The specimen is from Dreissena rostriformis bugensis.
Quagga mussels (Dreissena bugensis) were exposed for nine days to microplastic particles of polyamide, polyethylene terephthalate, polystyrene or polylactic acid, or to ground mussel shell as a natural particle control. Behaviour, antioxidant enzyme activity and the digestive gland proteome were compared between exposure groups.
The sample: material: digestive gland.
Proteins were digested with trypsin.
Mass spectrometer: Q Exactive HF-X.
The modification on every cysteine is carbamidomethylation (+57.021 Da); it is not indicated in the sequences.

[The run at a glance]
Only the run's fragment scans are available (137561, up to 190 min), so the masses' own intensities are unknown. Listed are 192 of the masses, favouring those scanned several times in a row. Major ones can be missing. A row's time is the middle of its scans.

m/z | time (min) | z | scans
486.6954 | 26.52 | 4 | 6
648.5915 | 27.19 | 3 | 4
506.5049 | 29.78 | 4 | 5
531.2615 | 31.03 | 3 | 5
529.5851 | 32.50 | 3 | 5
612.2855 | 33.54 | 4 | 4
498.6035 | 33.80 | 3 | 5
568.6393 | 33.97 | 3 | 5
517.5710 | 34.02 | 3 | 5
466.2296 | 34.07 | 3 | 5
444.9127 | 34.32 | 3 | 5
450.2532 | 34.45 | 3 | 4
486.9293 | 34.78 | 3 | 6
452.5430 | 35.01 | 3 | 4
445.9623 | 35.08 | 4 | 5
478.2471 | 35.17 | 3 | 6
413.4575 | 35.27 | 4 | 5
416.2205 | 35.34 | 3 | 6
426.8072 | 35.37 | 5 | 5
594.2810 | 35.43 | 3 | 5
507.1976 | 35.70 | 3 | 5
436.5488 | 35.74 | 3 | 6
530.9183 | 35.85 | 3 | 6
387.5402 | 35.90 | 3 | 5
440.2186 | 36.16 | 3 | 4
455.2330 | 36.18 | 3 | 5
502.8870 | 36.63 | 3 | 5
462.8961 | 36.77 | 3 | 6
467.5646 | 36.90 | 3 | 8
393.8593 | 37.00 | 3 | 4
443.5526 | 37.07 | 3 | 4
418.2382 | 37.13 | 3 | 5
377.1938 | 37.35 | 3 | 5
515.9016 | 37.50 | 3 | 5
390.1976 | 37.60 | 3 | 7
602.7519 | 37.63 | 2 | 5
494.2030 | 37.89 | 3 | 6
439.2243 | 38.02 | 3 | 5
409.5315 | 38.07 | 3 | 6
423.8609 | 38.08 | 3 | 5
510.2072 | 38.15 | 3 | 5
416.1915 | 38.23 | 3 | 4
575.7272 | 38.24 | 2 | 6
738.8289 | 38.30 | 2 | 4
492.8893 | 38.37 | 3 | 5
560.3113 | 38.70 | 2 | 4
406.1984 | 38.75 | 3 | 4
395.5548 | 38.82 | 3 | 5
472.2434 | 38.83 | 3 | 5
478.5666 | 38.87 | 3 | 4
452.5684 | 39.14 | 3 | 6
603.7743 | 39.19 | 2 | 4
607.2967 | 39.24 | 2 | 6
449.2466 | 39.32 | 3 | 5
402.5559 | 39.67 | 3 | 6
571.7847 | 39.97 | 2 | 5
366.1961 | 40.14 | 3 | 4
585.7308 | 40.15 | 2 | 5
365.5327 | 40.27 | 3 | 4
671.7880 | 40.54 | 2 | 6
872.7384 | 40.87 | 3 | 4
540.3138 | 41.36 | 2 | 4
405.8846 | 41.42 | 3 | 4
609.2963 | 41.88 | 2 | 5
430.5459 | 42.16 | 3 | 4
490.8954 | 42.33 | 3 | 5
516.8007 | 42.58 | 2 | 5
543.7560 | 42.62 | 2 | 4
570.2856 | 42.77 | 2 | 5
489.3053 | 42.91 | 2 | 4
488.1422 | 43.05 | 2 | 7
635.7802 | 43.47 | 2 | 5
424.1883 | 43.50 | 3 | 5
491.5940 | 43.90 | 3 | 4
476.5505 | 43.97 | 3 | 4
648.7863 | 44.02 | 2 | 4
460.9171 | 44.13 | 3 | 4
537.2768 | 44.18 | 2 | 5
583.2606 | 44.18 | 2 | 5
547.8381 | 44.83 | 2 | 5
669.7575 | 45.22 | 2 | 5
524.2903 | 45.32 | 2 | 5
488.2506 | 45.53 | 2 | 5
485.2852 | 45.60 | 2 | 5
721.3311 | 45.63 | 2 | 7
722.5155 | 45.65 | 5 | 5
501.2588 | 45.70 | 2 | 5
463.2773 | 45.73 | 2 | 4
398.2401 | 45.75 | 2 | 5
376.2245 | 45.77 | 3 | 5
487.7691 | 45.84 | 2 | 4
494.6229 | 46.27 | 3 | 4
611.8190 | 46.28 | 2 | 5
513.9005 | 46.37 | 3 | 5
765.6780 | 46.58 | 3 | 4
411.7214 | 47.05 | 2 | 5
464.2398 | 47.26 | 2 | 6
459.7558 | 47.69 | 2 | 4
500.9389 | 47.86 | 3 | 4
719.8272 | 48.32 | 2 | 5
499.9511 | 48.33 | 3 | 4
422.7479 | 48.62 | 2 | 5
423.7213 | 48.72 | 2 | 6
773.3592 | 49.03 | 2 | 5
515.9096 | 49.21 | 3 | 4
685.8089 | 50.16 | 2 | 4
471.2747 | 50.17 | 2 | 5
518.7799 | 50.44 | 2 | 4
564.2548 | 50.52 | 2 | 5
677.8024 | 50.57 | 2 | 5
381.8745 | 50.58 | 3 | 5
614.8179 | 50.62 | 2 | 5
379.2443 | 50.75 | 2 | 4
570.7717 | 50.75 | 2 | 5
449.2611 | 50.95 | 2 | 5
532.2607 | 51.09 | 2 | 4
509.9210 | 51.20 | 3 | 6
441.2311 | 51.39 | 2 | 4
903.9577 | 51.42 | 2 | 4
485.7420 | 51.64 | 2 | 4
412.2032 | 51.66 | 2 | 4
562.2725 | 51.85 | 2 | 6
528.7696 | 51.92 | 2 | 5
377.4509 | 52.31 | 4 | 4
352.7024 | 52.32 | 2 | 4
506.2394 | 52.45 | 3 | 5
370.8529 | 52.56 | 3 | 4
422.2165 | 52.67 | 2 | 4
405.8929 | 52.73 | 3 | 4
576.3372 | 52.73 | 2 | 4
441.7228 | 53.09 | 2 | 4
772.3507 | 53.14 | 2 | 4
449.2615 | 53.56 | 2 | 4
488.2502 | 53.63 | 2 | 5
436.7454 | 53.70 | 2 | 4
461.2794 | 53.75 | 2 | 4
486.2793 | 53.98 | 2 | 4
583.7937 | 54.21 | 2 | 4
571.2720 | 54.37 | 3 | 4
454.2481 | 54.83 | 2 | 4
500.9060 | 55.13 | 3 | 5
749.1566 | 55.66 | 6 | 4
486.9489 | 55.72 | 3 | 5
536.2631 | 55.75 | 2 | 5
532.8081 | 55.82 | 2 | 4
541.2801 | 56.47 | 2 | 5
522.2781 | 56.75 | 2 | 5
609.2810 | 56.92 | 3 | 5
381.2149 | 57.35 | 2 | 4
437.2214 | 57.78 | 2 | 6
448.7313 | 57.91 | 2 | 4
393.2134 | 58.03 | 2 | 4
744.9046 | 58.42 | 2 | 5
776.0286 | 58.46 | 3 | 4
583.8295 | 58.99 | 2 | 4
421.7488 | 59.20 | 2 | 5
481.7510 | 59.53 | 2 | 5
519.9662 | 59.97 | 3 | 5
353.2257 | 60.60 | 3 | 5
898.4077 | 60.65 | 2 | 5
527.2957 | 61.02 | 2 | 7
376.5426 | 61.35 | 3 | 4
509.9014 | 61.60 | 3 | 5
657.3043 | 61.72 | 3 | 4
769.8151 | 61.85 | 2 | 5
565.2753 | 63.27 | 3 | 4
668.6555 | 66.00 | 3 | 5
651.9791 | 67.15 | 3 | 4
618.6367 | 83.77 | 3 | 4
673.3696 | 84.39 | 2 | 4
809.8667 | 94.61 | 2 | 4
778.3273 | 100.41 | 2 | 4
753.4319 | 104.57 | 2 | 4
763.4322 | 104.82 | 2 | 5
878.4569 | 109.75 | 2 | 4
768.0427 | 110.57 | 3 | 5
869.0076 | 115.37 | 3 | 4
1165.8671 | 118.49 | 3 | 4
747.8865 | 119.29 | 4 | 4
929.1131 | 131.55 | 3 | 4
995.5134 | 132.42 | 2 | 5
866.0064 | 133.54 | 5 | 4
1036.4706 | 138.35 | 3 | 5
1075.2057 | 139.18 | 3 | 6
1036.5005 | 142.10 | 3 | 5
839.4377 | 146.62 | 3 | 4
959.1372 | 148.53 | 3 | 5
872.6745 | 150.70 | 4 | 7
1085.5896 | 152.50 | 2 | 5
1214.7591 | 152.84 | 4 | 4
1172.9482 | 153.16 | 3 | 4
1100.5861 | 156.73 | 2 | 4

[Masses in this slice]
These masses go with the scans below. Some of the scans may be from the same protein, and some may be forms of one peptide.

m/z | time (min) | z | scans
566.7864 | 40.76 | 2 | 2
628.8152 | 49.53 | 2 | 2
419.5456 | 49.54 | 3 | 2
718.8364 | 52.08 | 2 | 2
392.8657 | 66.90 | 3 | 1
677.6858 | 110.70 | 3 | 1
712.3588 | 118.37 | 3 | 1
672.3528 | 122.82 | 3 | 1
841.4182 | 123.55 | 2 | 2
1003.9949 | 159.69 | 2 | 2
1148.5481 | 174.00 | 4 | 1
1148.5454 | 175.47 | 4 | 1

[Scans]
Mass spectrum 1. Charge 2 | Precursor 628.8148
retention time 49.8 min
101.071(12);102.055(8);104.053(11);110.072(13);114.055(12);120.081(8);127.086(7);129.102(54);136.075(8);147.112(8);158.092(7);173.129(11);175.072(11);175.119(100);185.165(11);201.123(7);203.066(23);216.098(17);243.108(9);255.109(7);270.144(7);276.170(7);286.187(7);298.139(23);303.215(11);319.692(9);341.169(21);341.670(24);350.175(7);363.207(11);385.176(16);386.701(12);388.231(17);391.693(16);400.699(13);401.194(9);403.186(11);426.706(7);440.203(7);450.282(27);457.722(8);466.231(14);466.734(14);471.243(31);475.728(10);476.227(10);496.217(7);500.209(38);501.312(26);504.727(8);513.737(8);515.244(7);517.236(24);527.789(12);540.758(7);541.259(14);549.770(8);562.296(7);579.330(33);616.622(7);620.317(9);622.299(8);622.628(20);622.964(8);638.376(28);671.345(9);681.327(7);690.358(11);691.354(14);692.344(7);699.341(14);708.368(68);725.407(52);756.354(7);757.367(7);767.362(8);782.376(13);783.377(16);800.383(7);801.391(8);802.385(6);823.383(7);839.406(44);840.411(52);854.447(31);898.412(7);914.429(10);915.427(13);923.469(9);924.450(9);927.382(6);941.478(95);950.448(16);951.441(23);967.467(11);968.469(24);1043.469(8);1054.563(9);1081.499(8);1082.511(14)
Interpreted peaks: 175.119 y1 | 388.231 y3 | 501.312 y4 | 638.376 y5 | 319.692 y5++ | 725.407 y6 | 363.207 y6++ | 854.447 y7 | 941.478 y8 | 471.243 y8++ | 1054.563 y9 | 527.789 y9++ | 203.066 b2 | 403.186 b4 | 1082.511 b10 | 158.092 y1-NH3 | 923.469 y8-H2O | 924.450 y8-NH3 | 562.296 y10-H2O++ | 298.139 b3-H2O | 385.176 b4-H2O | 175.072 a2 | 102.055 immonium E | 110.072 immonium H
Likeliest peptide: DSISESHLNVR (99%)
Source protein: Aminomethyltransferase (DPMN_118323, A0A9D4JLT0, Dreissena polymorpha)

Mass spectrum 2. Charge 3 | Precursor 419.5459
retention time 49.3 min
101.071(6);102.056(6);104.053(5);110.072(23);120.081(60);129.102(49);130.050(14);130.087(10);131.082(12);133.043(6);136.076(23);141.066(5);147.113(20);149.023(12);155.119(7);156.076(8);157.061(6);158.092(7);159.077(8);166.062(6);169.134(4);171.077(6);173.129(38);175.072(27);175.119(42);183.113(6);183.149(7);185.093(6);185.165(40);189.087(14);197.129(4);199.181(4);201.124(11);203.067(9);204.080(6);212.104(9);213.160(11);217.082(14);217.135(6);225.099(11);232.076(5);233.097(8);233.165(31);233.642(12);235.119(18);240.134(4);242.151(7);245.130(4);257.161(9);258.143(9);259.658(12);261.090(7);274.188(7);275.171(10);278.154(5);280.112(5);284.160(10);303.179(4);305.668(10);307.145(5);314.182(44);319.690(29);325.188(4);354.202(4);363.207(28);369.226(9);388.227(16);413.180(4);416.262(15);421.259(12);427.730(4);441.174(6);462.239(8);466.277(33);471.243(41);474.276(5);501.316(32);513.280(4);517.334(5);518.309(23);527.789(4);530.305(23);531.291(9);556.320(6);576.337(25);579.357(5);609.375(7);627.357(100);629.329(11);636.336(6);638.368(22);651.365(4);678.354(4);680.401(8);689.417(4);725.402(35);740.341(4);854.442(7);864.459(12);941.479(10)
The same neutral mass as scan 1, in a different charge state and at about the same time. The peaks in common include scan 1's y5, y5++, y6, y6++, y7, y8, y8++ and y9++.
Interpreted peaks: 175.119 y1 | 274.188 y2 | 388.227 y3 | 501.316 y4 | 638.368 y5 | 319.690 y5++ | 725.402 y6 | 363.207 y6++ | 854.442 y7 | 427.730 y7++ | 941.479 y8 | 471.243 y8++ | 527.789 y9++ | 203.067 b2 | 158.092 y1-NH3 | 257.161 y2-NH3 | 354.202 y6-H2O++ | 462.239 y8-H2O++ | 175.072 a2 | 441.174 int SESH | 102.056 immonium E | 110.072 immonium H
Likeliest peptide: DSISESHLNVR (99%)
Source protein: Aminomethyltransferase (DPMN_118323, A0A9D4JLT0, Dreissena polymorpha)

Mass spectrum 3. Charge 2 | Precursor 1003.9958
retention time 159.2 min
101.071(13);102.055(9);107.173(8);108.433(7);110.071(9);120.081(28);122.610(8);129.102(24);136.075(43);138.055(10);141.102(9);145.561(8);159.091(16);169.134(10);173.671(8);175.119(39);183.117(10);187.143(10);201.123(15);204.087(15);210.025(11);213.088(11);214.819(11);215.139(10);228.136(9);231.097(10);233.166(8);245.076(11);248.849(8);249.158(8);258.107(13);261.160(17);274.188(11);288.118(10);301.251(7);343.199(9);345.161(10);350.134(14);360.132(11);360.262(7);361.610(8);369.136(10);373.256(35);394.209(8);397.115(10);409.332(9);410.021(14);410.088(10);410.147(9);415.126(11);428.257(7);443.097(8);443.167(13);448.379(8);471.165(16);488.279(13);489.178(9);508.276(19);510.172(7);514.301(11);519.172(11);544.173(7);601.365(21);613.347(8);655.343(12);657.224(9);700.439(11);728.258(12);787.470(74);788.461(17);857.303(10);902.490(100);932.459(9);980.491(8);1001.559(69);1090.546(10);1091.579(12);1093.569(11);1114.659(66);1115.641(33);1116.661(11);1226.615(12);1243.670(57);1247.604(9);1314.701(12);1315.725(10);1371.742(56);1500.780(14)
Interpreted peaks: 175.119 y1 | 274.188 y2 | 373.256 y3 | 488.279 y4 | 601.365 y5 | 700.439 y6 | 787.470 y7 | 902.490 y8 | 258.107 int EGA | 288.118 int TEG | 350.134 int FDS | 102.055 immonium E | 110.071 immonium H | 120.081 immonium F | 136.075 immonium Y
Likeliest peptide: GHYTEGAELFDSVLDVVR (90%)
Source protein: a variant or close relative of Tubulin beta chain (DPMN_108110, A0A9D4K891, Dreissena polymorpha)

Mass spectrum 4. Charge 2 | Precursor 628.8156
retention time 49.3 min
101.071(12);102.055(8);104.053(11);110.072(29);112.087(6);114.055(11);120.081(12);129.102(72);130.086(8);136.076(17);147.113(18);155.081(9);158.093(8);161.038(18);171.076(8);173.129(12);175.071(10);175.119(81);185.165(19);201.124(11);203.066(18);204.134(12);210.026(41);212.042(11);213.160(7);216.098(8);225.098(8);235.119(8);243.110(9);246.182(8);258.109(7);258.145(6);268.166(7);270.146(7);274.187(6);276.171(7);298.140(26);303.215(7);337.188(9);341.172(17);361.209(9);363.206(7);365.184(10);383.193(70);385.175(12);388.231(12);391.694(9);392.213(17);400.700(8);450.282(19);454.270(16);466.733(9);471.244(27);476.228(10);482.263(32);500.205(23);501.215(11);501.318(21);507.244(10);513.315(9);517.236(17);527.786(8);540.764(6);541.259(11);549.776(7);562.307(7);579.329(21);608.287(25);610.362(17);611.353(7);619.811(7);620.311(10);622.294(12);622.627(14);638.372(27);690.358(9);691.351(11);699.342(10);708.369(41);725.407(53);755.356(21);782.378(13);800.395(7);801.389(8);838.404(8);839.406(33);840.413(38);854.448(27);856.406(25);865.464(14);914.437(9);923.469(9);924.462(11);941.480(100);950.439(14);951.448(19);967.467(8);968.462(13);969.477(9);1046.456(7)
The same neutral mass as scan 2, in a different charge state and at about the same time. Recurring here: scan 2's y4, y5, y6, y6++, y7, y8, y8++ and y9++.
Interpreted peaks: 175.119 y1 | 274.187 y2 | 388.231 y3 | 501.318 y4 | 638.372 y5 | 725.407 y6 | 363.206 y6++ | 854.448 y7 | 941.480 y8 | 471.244 y8++ | 527.786 y9++ | 203.066 b2 | 158.093 y1-NH3 | 923.469 y8-H2O | 924.462 y8-NH3 | 298.140 b3-H2O | 385.175 b4-H2O | 175.071 a2 | 619.811 prec-H2O++ | 102.055 immonium E | 110.072 immonium H | 112.087 immonium R-NH3 | 620.311 prec-H2O++ isotope
Likeliest peptide: DSISESHLNVR (99%)
Source protein: Aminomethyltransferase (DPMN_118323, A0A9D4JLT0, Dreissena polymorpha)

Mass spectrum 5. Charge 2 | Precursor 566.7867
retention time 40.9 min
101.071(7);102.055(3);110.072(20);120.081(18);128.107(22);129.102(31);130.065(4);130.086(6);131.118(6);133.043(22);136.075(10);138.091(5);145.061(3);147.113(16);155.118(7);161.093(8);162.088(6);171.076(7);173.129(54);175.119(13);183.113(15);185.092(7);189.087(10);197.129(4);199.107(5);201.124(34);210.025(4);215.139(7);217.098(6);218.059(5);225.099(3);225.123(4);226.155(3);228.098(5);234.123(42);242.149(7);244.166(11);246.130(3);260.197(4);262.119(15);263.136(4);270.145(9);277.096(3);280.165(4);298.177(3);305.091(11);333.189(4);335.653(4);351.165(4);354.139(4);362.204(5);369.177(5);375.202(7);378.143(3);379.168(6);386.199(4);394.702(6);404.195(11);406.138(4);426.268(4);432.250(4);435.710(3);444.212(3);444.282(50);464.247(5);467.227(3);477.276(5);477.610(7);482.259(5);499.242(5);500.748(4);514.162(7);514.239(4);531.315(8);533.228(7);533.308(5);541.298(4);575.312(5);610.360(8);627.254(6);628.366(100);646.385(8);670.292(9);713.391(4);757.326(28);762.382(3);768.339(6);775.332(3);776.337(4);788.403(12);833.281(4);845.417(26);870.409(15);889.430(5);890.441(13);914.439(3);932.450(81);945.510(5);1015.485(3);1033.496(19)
Interpreted peaks: 147.113 y1 | 260.197 y2 | 444.282 y4 | 531.315 y5 | 628.366 y6 | 788.403 y7 | 394.702 y7++ | 845.417 y8 | 932.450 y9 | 1033.496 y10 | 201.124 b2 | 129.102 y1-H2O | 130.086 y1-NH3 | 426.268 y4-H2O | 610.360 y6-H2O | 914.439 y9-H2O | 1015.485 y10-H2O | 183.113 b2-H2O | 270.145 b3-H2O | 768.339 b8-H2O | 173.129 a2 | 145.061 int SG | 161.093 int TS-CO | 171.076 int TS-H2O | 185.092 int PS | 189.087 int TS | 218.059 int GC | 280.165 int PSL-H2O | 298.177 int PSL | 305.091 int SGC | 369.177 int PSPS | 406.138 int TSGC | 482.259 int PSPSL | 133.043 immonium C(cam)
Likeliest peptide: VTSGCPSPSLK (99%)
Source protein: Aminomethyltransferase (DPMN_118323, A0A9D4JLT0, Dreissena polymorpha)

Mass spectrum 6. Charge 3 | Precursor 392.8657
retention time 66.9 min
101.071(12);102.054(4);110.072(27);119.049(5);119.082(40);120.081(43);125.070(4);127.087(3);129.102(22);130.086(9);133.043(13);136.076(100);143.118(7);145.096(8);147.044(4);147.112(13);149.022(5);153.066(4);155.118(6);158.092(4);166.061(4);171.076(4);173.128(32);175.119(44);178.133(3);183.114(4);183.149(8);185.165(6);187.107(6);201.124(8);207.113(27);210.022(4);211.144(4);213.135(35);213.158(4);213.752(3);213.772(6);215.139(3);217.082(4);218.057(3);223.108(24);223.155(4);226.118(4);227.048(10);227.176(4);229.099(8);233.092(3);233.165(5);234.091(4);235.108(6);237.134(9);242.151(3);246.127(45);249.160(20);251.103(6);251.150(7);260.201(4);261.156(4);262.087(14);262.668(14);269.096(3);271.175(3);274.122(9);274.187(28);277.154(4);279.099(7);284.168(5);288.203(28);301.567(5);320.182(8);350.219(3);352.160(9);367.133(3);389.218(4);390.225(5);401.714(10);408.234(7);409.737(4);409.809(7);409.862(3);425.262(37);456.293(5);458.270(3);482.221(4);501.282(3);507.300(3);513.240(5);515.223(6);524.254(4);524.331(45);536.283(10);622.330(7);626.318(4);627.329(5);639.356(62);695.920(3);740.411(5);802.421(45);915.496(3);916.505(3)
Interpreted peaks: -
Likeliest peptide: no peptide assigned

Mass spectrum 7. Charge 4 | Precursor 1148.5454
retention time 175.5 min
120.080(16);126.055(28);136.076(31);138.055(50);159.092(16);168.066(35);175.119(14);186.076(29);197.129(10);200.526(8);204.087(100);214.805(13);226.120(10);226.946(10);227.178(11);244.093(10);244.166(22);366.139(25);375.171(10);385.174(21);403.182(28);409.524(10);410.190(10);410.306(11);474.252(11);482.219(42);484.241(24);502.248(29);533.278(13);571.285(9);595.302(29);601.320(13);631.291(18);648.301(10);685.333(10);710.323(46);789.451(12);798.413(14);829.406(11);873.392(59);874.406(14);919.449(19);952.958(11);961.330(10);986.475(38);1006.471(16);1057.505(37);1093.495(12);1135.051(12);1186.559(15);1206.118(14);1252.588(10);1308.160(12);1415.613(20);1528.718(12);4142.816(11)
Interpreted peaks: 175.119 y1 | 482.219 y3 | 595.302 y4 | 710.323 y5 | 873.392 y6 | 986.475 y7 | 1057.505 y8 | 1186.559 y9 | 1415.613 y11 | 1528.718 y12 | 403.182 b4 | 502.248 b5 | 601.320 b6 | 1206.118 b22++ | 385.174 b4-H2O | 484.241 b5-H2O | 919.449 b17-NH3++ | 244.093 int EN | 120.080 immonium F | 136.076 immonium Y
Likeliest peptide: VSDTVVEPYNATLSIHQLVENTDETFCIDNEALYDICFR (90%)
Source protein: a variant or close relative of Tubulin beta chain (DPMN_108110, A0A9D4K891, Dreissena polymorpha)

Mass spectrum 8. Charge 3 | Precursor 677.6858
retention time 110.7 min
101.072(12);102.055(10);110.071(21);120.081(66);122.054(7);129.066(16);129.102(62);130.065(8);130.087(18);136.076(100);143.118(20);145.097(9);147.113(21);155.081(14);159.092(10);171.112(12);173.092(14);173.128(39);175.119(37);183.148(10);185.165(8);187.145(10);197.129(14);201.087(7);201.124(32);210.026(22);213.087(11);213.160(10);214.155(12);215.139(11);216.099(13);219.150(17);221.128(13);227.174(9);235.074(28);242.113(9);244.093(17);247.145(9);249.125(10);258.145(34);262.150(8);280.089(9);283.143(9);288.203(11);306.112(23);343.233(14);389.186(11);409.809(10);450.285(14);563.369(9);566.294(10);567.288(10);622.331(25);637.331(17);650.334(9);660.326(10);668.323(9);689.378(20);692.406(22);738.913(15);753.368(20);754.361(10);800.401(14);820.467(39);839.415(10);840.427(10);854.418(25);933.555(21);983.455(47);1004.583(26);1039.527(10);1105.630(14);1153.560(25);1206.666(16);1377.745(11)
Interpreted peaks: 175.119 y1 | 450.285 y3 | 563.369 y4 | 692.406 y5 | 820.467 y6 | 933.555 y7 | 1004.583 y8 | 1105.630 y9 | 1206.666 y10 | 1377.745 y12 | 689.378 y12++ | 738.913 y13++ | 235.074 b2 | 306.112 b3 | 242.113 b3-CH4SO | 101.072 immonium Q | 102.055 immonium E | 120.081 immonium F
Likeliest peptide: M[Oxidation]SATFVGNTTAIQEIFKR via the M+1 peak (99%)
Source protein: a variant or close relative of Tubulin beta chain (DPMN_108110, A0A9D4K891, Dreissena polymorpha)

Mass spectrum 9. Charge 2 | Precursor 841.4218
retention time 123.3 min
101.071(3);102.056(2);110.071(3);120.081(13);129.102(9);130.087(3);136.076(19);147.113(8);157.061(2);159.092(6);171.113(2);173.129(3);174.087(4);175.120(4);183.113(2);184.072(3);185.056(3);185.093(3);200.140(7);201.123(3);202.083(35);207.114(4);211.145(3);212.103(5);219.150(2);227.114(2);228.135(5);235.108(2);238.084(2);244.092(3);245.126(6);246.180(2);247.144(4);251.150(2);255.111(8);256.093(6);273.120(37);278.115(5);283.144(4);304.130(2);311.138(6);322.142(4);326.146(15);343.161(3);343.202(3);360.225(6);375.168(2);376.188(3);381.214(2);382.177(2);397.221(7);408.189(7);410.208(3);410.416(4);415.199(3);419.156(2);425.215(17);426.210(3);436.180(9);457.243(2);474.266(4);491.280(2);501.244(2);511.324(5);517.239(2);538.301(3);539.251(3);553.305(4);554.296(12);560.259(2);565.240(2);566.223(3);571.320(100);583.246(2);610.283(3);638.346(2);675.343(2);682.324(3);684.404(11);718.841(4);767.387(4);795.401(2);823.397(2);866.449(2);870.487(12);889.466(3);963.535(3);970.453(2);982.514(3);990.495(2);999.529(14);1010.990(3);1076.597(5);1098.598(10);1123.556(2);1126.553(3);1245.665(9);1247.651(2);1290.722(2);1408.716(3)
Interpreted peaks: 147.113 y1 | 246.180 y2 | 360.225 y3 | 474.266 y4 | 571.320 y5 | 684.404 y6 | 870.487 y7 | 999.529 y8 | 1098.598 y9 | 1245.665 y10 | 1408.716 y11 | 202.083 b2 | 273.120 b3 | 436.180 b4 | 583.246 b5 | 682.324 b6 | 129.102 y1-H2O | 130.087 y1-NH3 | 343.202 y3-NH3 | 457.243 y4-NH3 | 554.296 y5-NH3 | 982.514 y8-NH3 | 184.072 b2-H2O | 185.056 b2-NH3 | 255.111 b3-H2O | 256.093 b3-NH3 | 419.156 b4-NH3 | 565.240 b5-H2O | 566.223 b5-NH3 | 174.087 a2 | 245.126 a3 | 408.189 a4 | 207.114 int AY-CO | 211.145 int IP | 212.103 int PN | 219.150 int FV-CO | 235.108 int AY | 247.144 int FV | 283.144 int YF-CO | 304.130 int SAY-H2O | 311.138 int YF | 322.142 int SAY | 326.146 int PNN | 376.188 int FVE | 382.177 int AYF | 397.221 int WIP | 410.208 int YFV | 415.199 int VEW | 425.215 int PNNV | 539.251 int YFVE | 102.056 immonium E | 120.081 immonium F | 136.076 immonium Y | 159.092 immonium W
Likeliest peptide: NSAYFVEWIPNNVK via the M+1 peak (99%)
Source protein: a variant or close relative of Tubulin beta chain (DPMN_108110, A0A9D4K891, Dreissena polymorpha)

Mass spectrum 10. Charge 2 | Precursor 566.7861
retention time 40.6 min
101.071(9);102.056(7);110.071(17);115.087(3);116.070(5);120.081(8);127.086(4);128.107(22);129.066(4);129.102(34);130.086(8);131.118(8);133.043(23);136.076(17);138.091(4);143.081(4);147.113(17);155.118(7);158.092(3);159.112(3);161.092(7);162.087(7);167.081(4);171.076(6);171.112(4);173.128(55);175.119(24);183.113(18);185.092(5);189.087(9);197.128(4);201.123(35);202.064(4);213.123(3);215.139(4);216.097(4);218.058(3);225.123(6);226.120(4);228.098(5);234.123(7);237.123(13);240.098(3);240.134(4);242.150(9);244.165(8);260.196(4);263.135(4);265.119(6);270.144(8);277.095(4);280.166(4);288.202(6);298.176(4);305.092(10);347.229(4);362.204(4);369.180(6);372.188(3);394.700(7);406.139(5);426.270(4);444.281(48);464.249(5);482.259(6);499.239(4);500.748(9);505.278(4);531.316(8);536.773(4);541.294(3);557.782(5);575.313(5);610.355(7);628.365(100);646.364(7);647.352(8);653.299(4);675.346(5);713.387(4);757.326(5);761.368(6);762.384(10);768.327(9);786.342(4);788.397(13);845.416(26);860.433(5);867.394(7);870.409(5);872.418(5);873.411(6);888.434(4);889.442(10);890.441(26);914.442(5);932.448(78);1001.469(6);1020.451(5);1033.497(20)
The same precursor as scan 5 and at about the same time. Recurring here: scan 5's y4, y5, y6, y7, y7++, y8, y9 and y10.
Interpreted peaks: 147.113 y1 | 260.196 y2 | 347.229 y3 | 444.281 y4 | 531.316 y5 | 628.365 y6 | 788.397 y7 | 394.700 y7++ | 845.416 y8 | 932.448 y9 | 1033.497 y10 | 201.123 b2 | 786.342 b8 | 129.102 y1-H2O | 130.086 y1-NH3 | 426.270 y4-H2O | 610.355 y6-H2O | 914.442 y9-H2O | 183.113 b2-H2O | 270.144 b3-H2O | 768.327 b8-H2O | 173.128 a2 | 557.782 prec-H2O++ | 161.092 int TS-CO | 167.081 int PS-H2O | 171.076 int TS-H2O | 185.092 int PS | 189.087 int TS | 218.058 int GC | 280.166 int PSL-H2O | 298.176 int PSL | 305.092 int SGC | 369.180 int PSPS | 406.139 int TSGC | 482.259 int PSPSL | 133.043 immonium C(cam)
Likeliest peptide: VTSGCPSPSLK (99%)
Source protein: Aminomethyltransferase (DPMN_118323, A0A9D4JLT0, Dreissena polymorpha)

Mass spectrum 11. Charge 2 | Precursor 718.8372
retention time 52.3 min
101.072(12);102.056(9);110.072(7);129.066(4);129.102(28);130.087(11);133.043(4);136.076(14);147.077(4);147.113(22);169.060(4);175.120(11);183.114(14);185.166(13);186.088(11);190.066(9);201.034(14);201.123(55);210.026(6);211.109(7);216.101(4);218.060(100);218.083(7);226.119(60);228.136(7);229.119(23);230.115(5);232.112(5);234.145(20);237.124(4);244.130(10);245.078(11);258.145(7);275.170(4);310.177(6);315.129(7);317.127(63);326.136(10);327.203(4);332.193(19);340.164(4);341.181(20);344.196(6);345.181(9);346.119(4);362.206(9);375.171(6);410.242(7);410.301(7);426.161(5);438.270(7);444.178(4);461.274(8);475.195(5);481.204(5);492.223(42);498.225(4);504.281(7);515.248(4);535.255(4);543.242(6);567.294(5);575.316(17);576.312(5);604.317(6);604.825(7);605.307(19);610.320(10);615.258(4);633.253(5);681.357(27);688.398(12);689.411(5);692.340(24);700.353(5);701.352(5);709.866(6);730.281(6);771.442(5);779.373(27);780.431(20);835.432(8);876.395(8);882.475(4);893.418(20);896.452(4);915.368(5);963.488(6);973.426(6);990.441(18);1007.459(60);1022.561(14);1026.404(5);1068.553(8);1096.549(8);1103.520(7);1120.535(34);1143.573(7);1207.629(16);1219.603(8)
Interpreted peaks: 147.113 y1 | 234.145 y2 | 362.206 y3 | 461.274 y4 | 575.316 y5 | 688.398 y6 | 835.432 y7 | 963.488 y8 | 229.119 b2 | 129.102 y1-H2O | 130.087 y1-NH3 | 344.196 y3-H2O | 345.181 y3-NH3 | 211.109 b2-H2O | 326.136 b3-H2O | 730.281 b6-H2O | 102.056 a1 | 201.123 a2 | 101.072 immonium Q
Likeliest peptide: EVDEQM[Oxidation]LNVQSK via the M+1 peak (99%)
Source protein: a variant or close relative of Tubulin beta chain (DPMN_108110, A0A9D4K891, Dreissena polymorpha)

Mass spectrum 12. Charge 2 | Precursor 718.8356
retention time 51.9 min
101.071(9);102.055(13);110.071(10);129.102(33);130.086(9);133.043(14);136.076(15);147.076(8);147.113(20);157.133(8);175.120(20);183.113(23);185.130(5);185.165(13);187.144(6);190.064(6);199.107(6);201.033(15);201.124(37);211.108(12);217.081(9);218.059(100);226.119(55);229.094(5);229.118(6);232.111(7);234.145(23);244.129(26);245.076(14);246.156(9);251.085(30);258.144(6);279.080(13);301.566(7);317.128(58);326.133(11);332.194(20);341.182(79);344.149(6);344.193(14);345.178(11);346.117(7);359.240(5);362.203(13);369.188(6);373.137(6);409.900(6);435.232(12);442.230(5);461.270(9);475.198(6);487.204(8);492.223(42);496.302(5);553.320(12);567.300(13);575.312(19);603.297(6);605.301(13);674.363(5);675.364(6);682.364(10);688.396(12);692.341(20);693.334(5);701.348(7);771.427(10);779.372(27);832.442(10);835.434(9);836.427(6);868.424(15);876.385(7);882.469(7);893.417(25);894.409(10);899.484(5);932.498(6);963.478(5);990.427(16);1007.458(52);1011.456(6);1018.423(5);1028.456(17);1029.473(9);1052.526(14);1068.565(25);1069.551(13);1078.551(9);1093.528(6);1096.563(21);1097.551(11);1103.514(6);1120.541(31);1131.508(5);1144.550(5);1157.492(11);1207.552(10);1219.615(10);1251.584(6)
Interpreted peaks: 147.113 y1 | 234.145 y2 | 362.203 y3 | 461.270 y4 | 575.312 y5 | 688.396 y6 | 835.434 y7 | 963.478 y8 | 1207.552 y10 | 229.118 b2 | 344.149 b3 | 129.102 y1-H2O | 130.086 y1-NH3 | 344.193 y3-H2O | 345.178 y3-NH3 | 211.108 b2-H2O | 326.133 b3-H2O | 102.055 a1 | 201.124 a2 | 101.071 immonium Q
Likeliest peptide: EVDEQM[Oxidation]LNVQSK via the M+1 peak (80%); EVDEQ[Deamidated]M[Oxidation]LNVQSK (10%)
The extra dalton could be deamidation or an isotope peak.
Source protein: a variant or close relative of Tubulin beta chain (DPMN_108110, A0A9D4K891, Dreissena polymorpha)

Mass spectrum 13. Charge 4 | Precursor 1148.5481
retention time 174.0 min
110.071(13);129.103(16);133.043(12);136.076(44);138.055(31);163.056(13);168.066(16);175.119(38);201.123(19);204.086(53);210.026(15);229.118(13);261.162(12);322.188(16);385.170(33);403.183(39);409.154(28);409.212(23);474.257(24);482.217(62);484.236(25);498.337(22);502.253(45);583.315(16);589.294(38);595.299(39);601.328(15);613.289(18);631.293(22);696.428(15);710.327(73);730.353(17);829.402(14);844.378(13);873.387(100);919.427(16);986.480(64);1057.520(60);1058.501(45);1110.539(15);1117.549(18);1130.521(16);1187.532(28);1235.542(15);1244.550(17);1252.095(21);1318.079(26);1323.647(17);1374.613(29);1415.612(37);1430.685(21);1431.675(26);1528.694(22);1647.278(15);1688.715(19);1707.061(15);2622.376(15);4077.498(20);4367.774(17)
Same precursor as scan 7. The peaks in common include that scan's y3, y4, y5, y6, y7, y8, y11 and y12.
Interpreted peaks: 175.119 y1 | 322.188 y2 | 482.217 y3 | 595.299 y4 | 710.327 y5 | 873.387 y6 | 986.480 y7 | 1057.520 y8 | 1415.612 y11 | 1528.694 y12 | 1688.715 y13 | 1430.685 y36+++ | 403.183 b4 | 502.253 b5 | 601.328 b6 | 730.353 b7 | 385.170 b4-H2O | 484.236 b5-H2O | 583.315 b6-H2O | 474.257 a5 | 201.123 int TV | 229.118 int VE | 409.154 int TFC | 110.071 immonium H | 133.043 immonium C(cam) | 136.076 immonium Y
Likeliest peptide: VSDTVVEPYNATLSIHQLVENTDETFCIDNEALYDICFR (90%)
Source protein: a variant or close relative of Tubulin beta chain (DPMN_108110, A0A9D4K891, Dreissena polymorpha)

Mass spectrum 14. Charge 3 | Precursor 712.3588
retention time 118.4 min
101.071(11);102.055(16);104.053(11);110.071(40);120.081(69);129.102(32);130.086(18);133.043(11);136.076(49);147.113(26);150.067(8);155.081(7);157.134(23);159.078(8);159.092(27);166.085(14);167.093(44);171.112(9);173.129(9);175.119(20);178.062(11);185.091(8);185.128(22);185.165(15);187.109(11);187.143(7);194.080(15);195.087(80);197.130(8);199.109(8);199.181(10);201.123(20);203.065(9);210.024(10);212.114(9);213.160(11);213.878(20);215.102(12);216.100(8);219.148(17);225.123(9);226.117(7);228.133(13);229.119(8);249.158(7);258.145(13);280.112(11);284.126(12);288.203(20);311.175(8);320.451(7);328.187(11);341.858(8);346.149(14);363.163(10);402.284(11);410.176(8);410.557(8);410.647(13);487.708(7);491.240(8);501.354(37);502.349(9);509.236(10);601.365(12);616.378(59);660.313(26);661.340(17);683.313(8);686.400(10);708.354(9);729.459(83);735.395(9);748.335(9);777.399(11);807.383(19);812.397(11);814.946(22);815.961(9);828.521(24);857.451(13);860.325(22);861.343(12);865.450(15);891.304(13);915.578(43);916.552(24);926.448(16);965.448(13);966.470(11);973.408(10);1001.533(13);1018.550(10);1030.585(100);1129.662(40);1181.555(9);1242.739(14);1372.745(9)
Compared with scan 3, this peptide measures about 128.08 Da heavier. Moved by the same mass: scan 3's y5 to 729.459 (y6 here), y6 to 828.521 (y7 here), y8 to 1030.585 (y9 here).
Interpreted peaks: 147.113 y1 | 402.284 y3 | 501.354 y4 | 616.378 y5 | 729.459 y6 | 828.521 y7 | 915.578 y8 | 1030.585 y9 | 195.087 b2 | 129.102 y1-H2O | 130.086 y1-NH3 | 167.093 a2 | 328.187 int VLD | 102.055 immonium E | 110.071 immonium H | 120.081 immonium F | 136.076 immonium Y
Likeliest peptide: GHYTEGAELFDSVLDVVRK (90%)
Source protein: a variant or close relative of Tubulin beta chain (DPMN_108110, A0A9D4K891, Dreissena polymorpha)

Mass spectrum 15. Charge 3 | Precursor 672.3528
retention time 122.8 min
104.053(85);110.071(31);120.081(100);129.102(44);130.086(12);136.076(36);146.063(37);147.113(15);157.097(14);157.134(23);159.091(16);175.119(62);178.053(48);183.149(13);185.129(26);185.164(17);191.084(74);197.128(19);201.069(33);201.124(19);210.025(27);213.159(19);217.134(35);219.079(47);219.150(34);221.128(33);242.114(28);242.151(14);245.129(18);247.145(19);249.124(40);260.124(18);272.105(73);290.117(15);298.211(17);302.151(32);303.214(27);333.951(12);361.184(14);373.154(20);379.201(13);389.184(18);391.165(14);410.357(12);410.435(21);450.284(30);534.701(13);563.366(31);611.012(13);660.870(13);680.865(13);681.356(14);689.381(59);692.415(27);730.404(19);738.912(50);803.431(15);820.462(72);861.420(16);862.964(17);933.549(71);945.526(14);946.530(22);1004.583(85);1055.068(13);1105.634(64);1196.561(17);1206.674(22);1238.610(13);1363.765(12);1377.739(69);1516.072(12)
Interpreted peaks: 175.119 y1 | 303.214 y2 | 450.284 y3 | 563.366 y4 | 692.415 y5 | 820.462 y6 | 933.549 y7 | 1004.583 y8 | 1105.634 y9 | 1206.674 y10 | 660.870 y11++ | 1377.739 y12 | 689.381 y12++ | 738.912 y13++ | 862.964 y15++ | 219.079 b2 | 290.117 b3 | 391.165 b4 | 217.134 y3-NH3++ | 803.431 y6-NH3 | 680.865 y12-NH3++ | 730.404 y13-NH3++ | 201.069 b2-H2O | 272.105 b3-H2O | 373.154 b4-H2O | 191.084 a2 | 129.102 int VG-CO | 157.097 int VG | 157.134 int AI-CO | 185.129 int AI | 219.150 int FV-CO | 221.128 int TF-CO | 242.114 int SAT-H2O | 242.151 int IQ | 247.145 int FV | 249.124 int TF | 260.124 int SAT | 104.053 immonium M | 120.081 immonium F
Likeliest peptide: MSATFVGNTTAIQEIFKR via the M+1 peak (99%)
Source protein: a variant or close relative of Tubulin beta chain (DPMN_108110, A0A9D4K891, Dreissena polymorpha)

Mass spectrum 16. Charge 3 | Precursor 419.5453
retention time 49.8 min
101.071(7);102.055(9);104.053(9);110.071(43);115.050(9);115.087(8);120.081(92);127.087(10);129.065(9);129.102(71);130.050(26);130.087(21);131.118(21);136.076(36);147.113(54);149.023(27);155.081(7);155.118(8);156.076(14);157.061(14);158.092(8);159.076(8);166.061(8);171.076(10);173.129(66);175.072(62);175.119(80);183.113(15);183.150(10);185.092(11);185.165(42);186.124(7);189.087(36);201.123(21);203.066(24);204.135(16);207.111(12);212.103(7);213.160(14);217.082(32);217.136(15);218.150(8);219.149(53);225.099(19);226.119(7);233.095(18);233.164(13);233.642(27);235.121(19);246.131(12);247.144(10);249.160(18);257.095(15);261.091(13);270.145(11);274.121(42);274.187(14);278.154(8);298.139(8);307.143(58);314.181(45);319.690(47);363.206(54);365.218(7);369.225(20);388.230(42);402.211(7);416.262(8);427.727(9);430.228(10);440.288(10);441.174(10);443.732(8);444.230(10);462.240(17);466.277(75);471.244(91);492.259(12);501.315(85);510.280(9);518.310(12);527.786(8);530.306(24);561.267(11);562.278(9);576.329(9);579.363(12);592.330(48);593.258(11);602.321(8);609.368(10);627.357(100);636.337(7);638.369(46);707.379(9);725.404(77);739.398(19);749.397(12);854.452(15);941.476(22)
The same neutral mass as scan 1, at another charge and at about the same time. Shared peaks include scan 1's y5, y5++, y6, y6++, y7, y8, y8++ and y9++.
Interpreted peaks: 175.119 y1 | 274.187 y2 | 388.230 y3 | 501.315 y4 | 638.369 y5 | 319.690 y5++ | 725.404 y6 | 363.206 y6++ | 854.452 y7 | 427.727 y7++ | 941.476 y8 | 471.244 y8++ | 527.786 y9++ | 203.066 b2 | 158.092 y1-NH3 | 462.240 y8-H2O++ | 298.139 b3-H2O | 175.072 a2 | 441.174 int SESH | 102.055 immonium E | 110.071 immonium H
Likeliest peptide: DSISESHLNVR (99%)
Source protein: Aminomethyltransferase (DPMN_118323, A0A9D4JLT0, Dreissena polymorpha)

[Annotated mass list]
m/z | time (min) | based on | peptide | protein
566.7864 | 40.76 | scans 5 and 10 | VTSGCPSPSLK | Aminomethyltransferase (A0A9D4JLT0)
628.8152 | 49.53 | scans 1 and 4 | DSISESHLNVR | Aminomethyltransferase (A0A9D4JLT0)
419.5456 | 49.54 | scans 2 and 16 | DSISESHLNVR | Aminomethyltransferase (A0A9D4JLT0)
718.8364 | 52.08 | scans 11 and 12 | EVDEQM[Oxidation]LNVQSK via the M+1 peak | a variant or close relative of Tubulin beta chain (A0A9D4K891)
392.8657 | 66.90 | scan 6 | unassigned | -
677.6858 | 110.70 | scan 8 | M[Oxidation]SATFVGNTTAIQEIFKR via the M+1 peak | a variant or close relative of Tubulin beta chain (A0A9D4K891)
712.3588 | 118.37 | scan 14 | GHYTEGAELFDSVLDVVRK | a variant or close relative of Tubulin beta chain (A0A9D4K891)
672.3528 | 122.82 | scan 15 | MSATFVGNTTAIQEIFKR via the M+1 peak | a variant or close relative of Tubulin beta chain (A0A9D4K891)
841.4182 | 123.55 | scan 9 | NSAYFVEWIPNNVK via the M+1 peak | a variant or close relative of Tubulin beta chain (A0A9D4K891)
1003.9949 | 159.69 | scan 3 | GHYTEGAELFDSVLDVVR | a variant or close relative of Tubulin beta chain (A0A9D4K891)
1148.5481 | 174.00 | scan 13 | VSDTVVEPYNATLSIHQLVENTDETFCIDNEALYDICFR | a variant or close relative of Tubulin beta chain (A0A9D4K891)
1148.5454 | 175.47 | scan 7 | VSDTVVEPYNATLSIHQLVENTDETFCIDNEALYDICFR | a variant or close relative of Tubulin beta chain (A0A9D4K891)

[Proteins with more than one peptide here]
- Scans 1, 2, 4, 5, 10 and 16: 2 peptides of Aminomethyltransferase (DPMN_118323, A0A9D4JLT0, Dreissena polymorpha). These scans cover residues 57-67 and 345-355 of its 401 residues.
- Scans 3, 7, 8, 9, 11, 12, 13, 14 and 15: 6 peptides of Tubulin beta chain (DPMN_108110, A0A9D4K891, Dreissena polymorpha) or of its close relatives.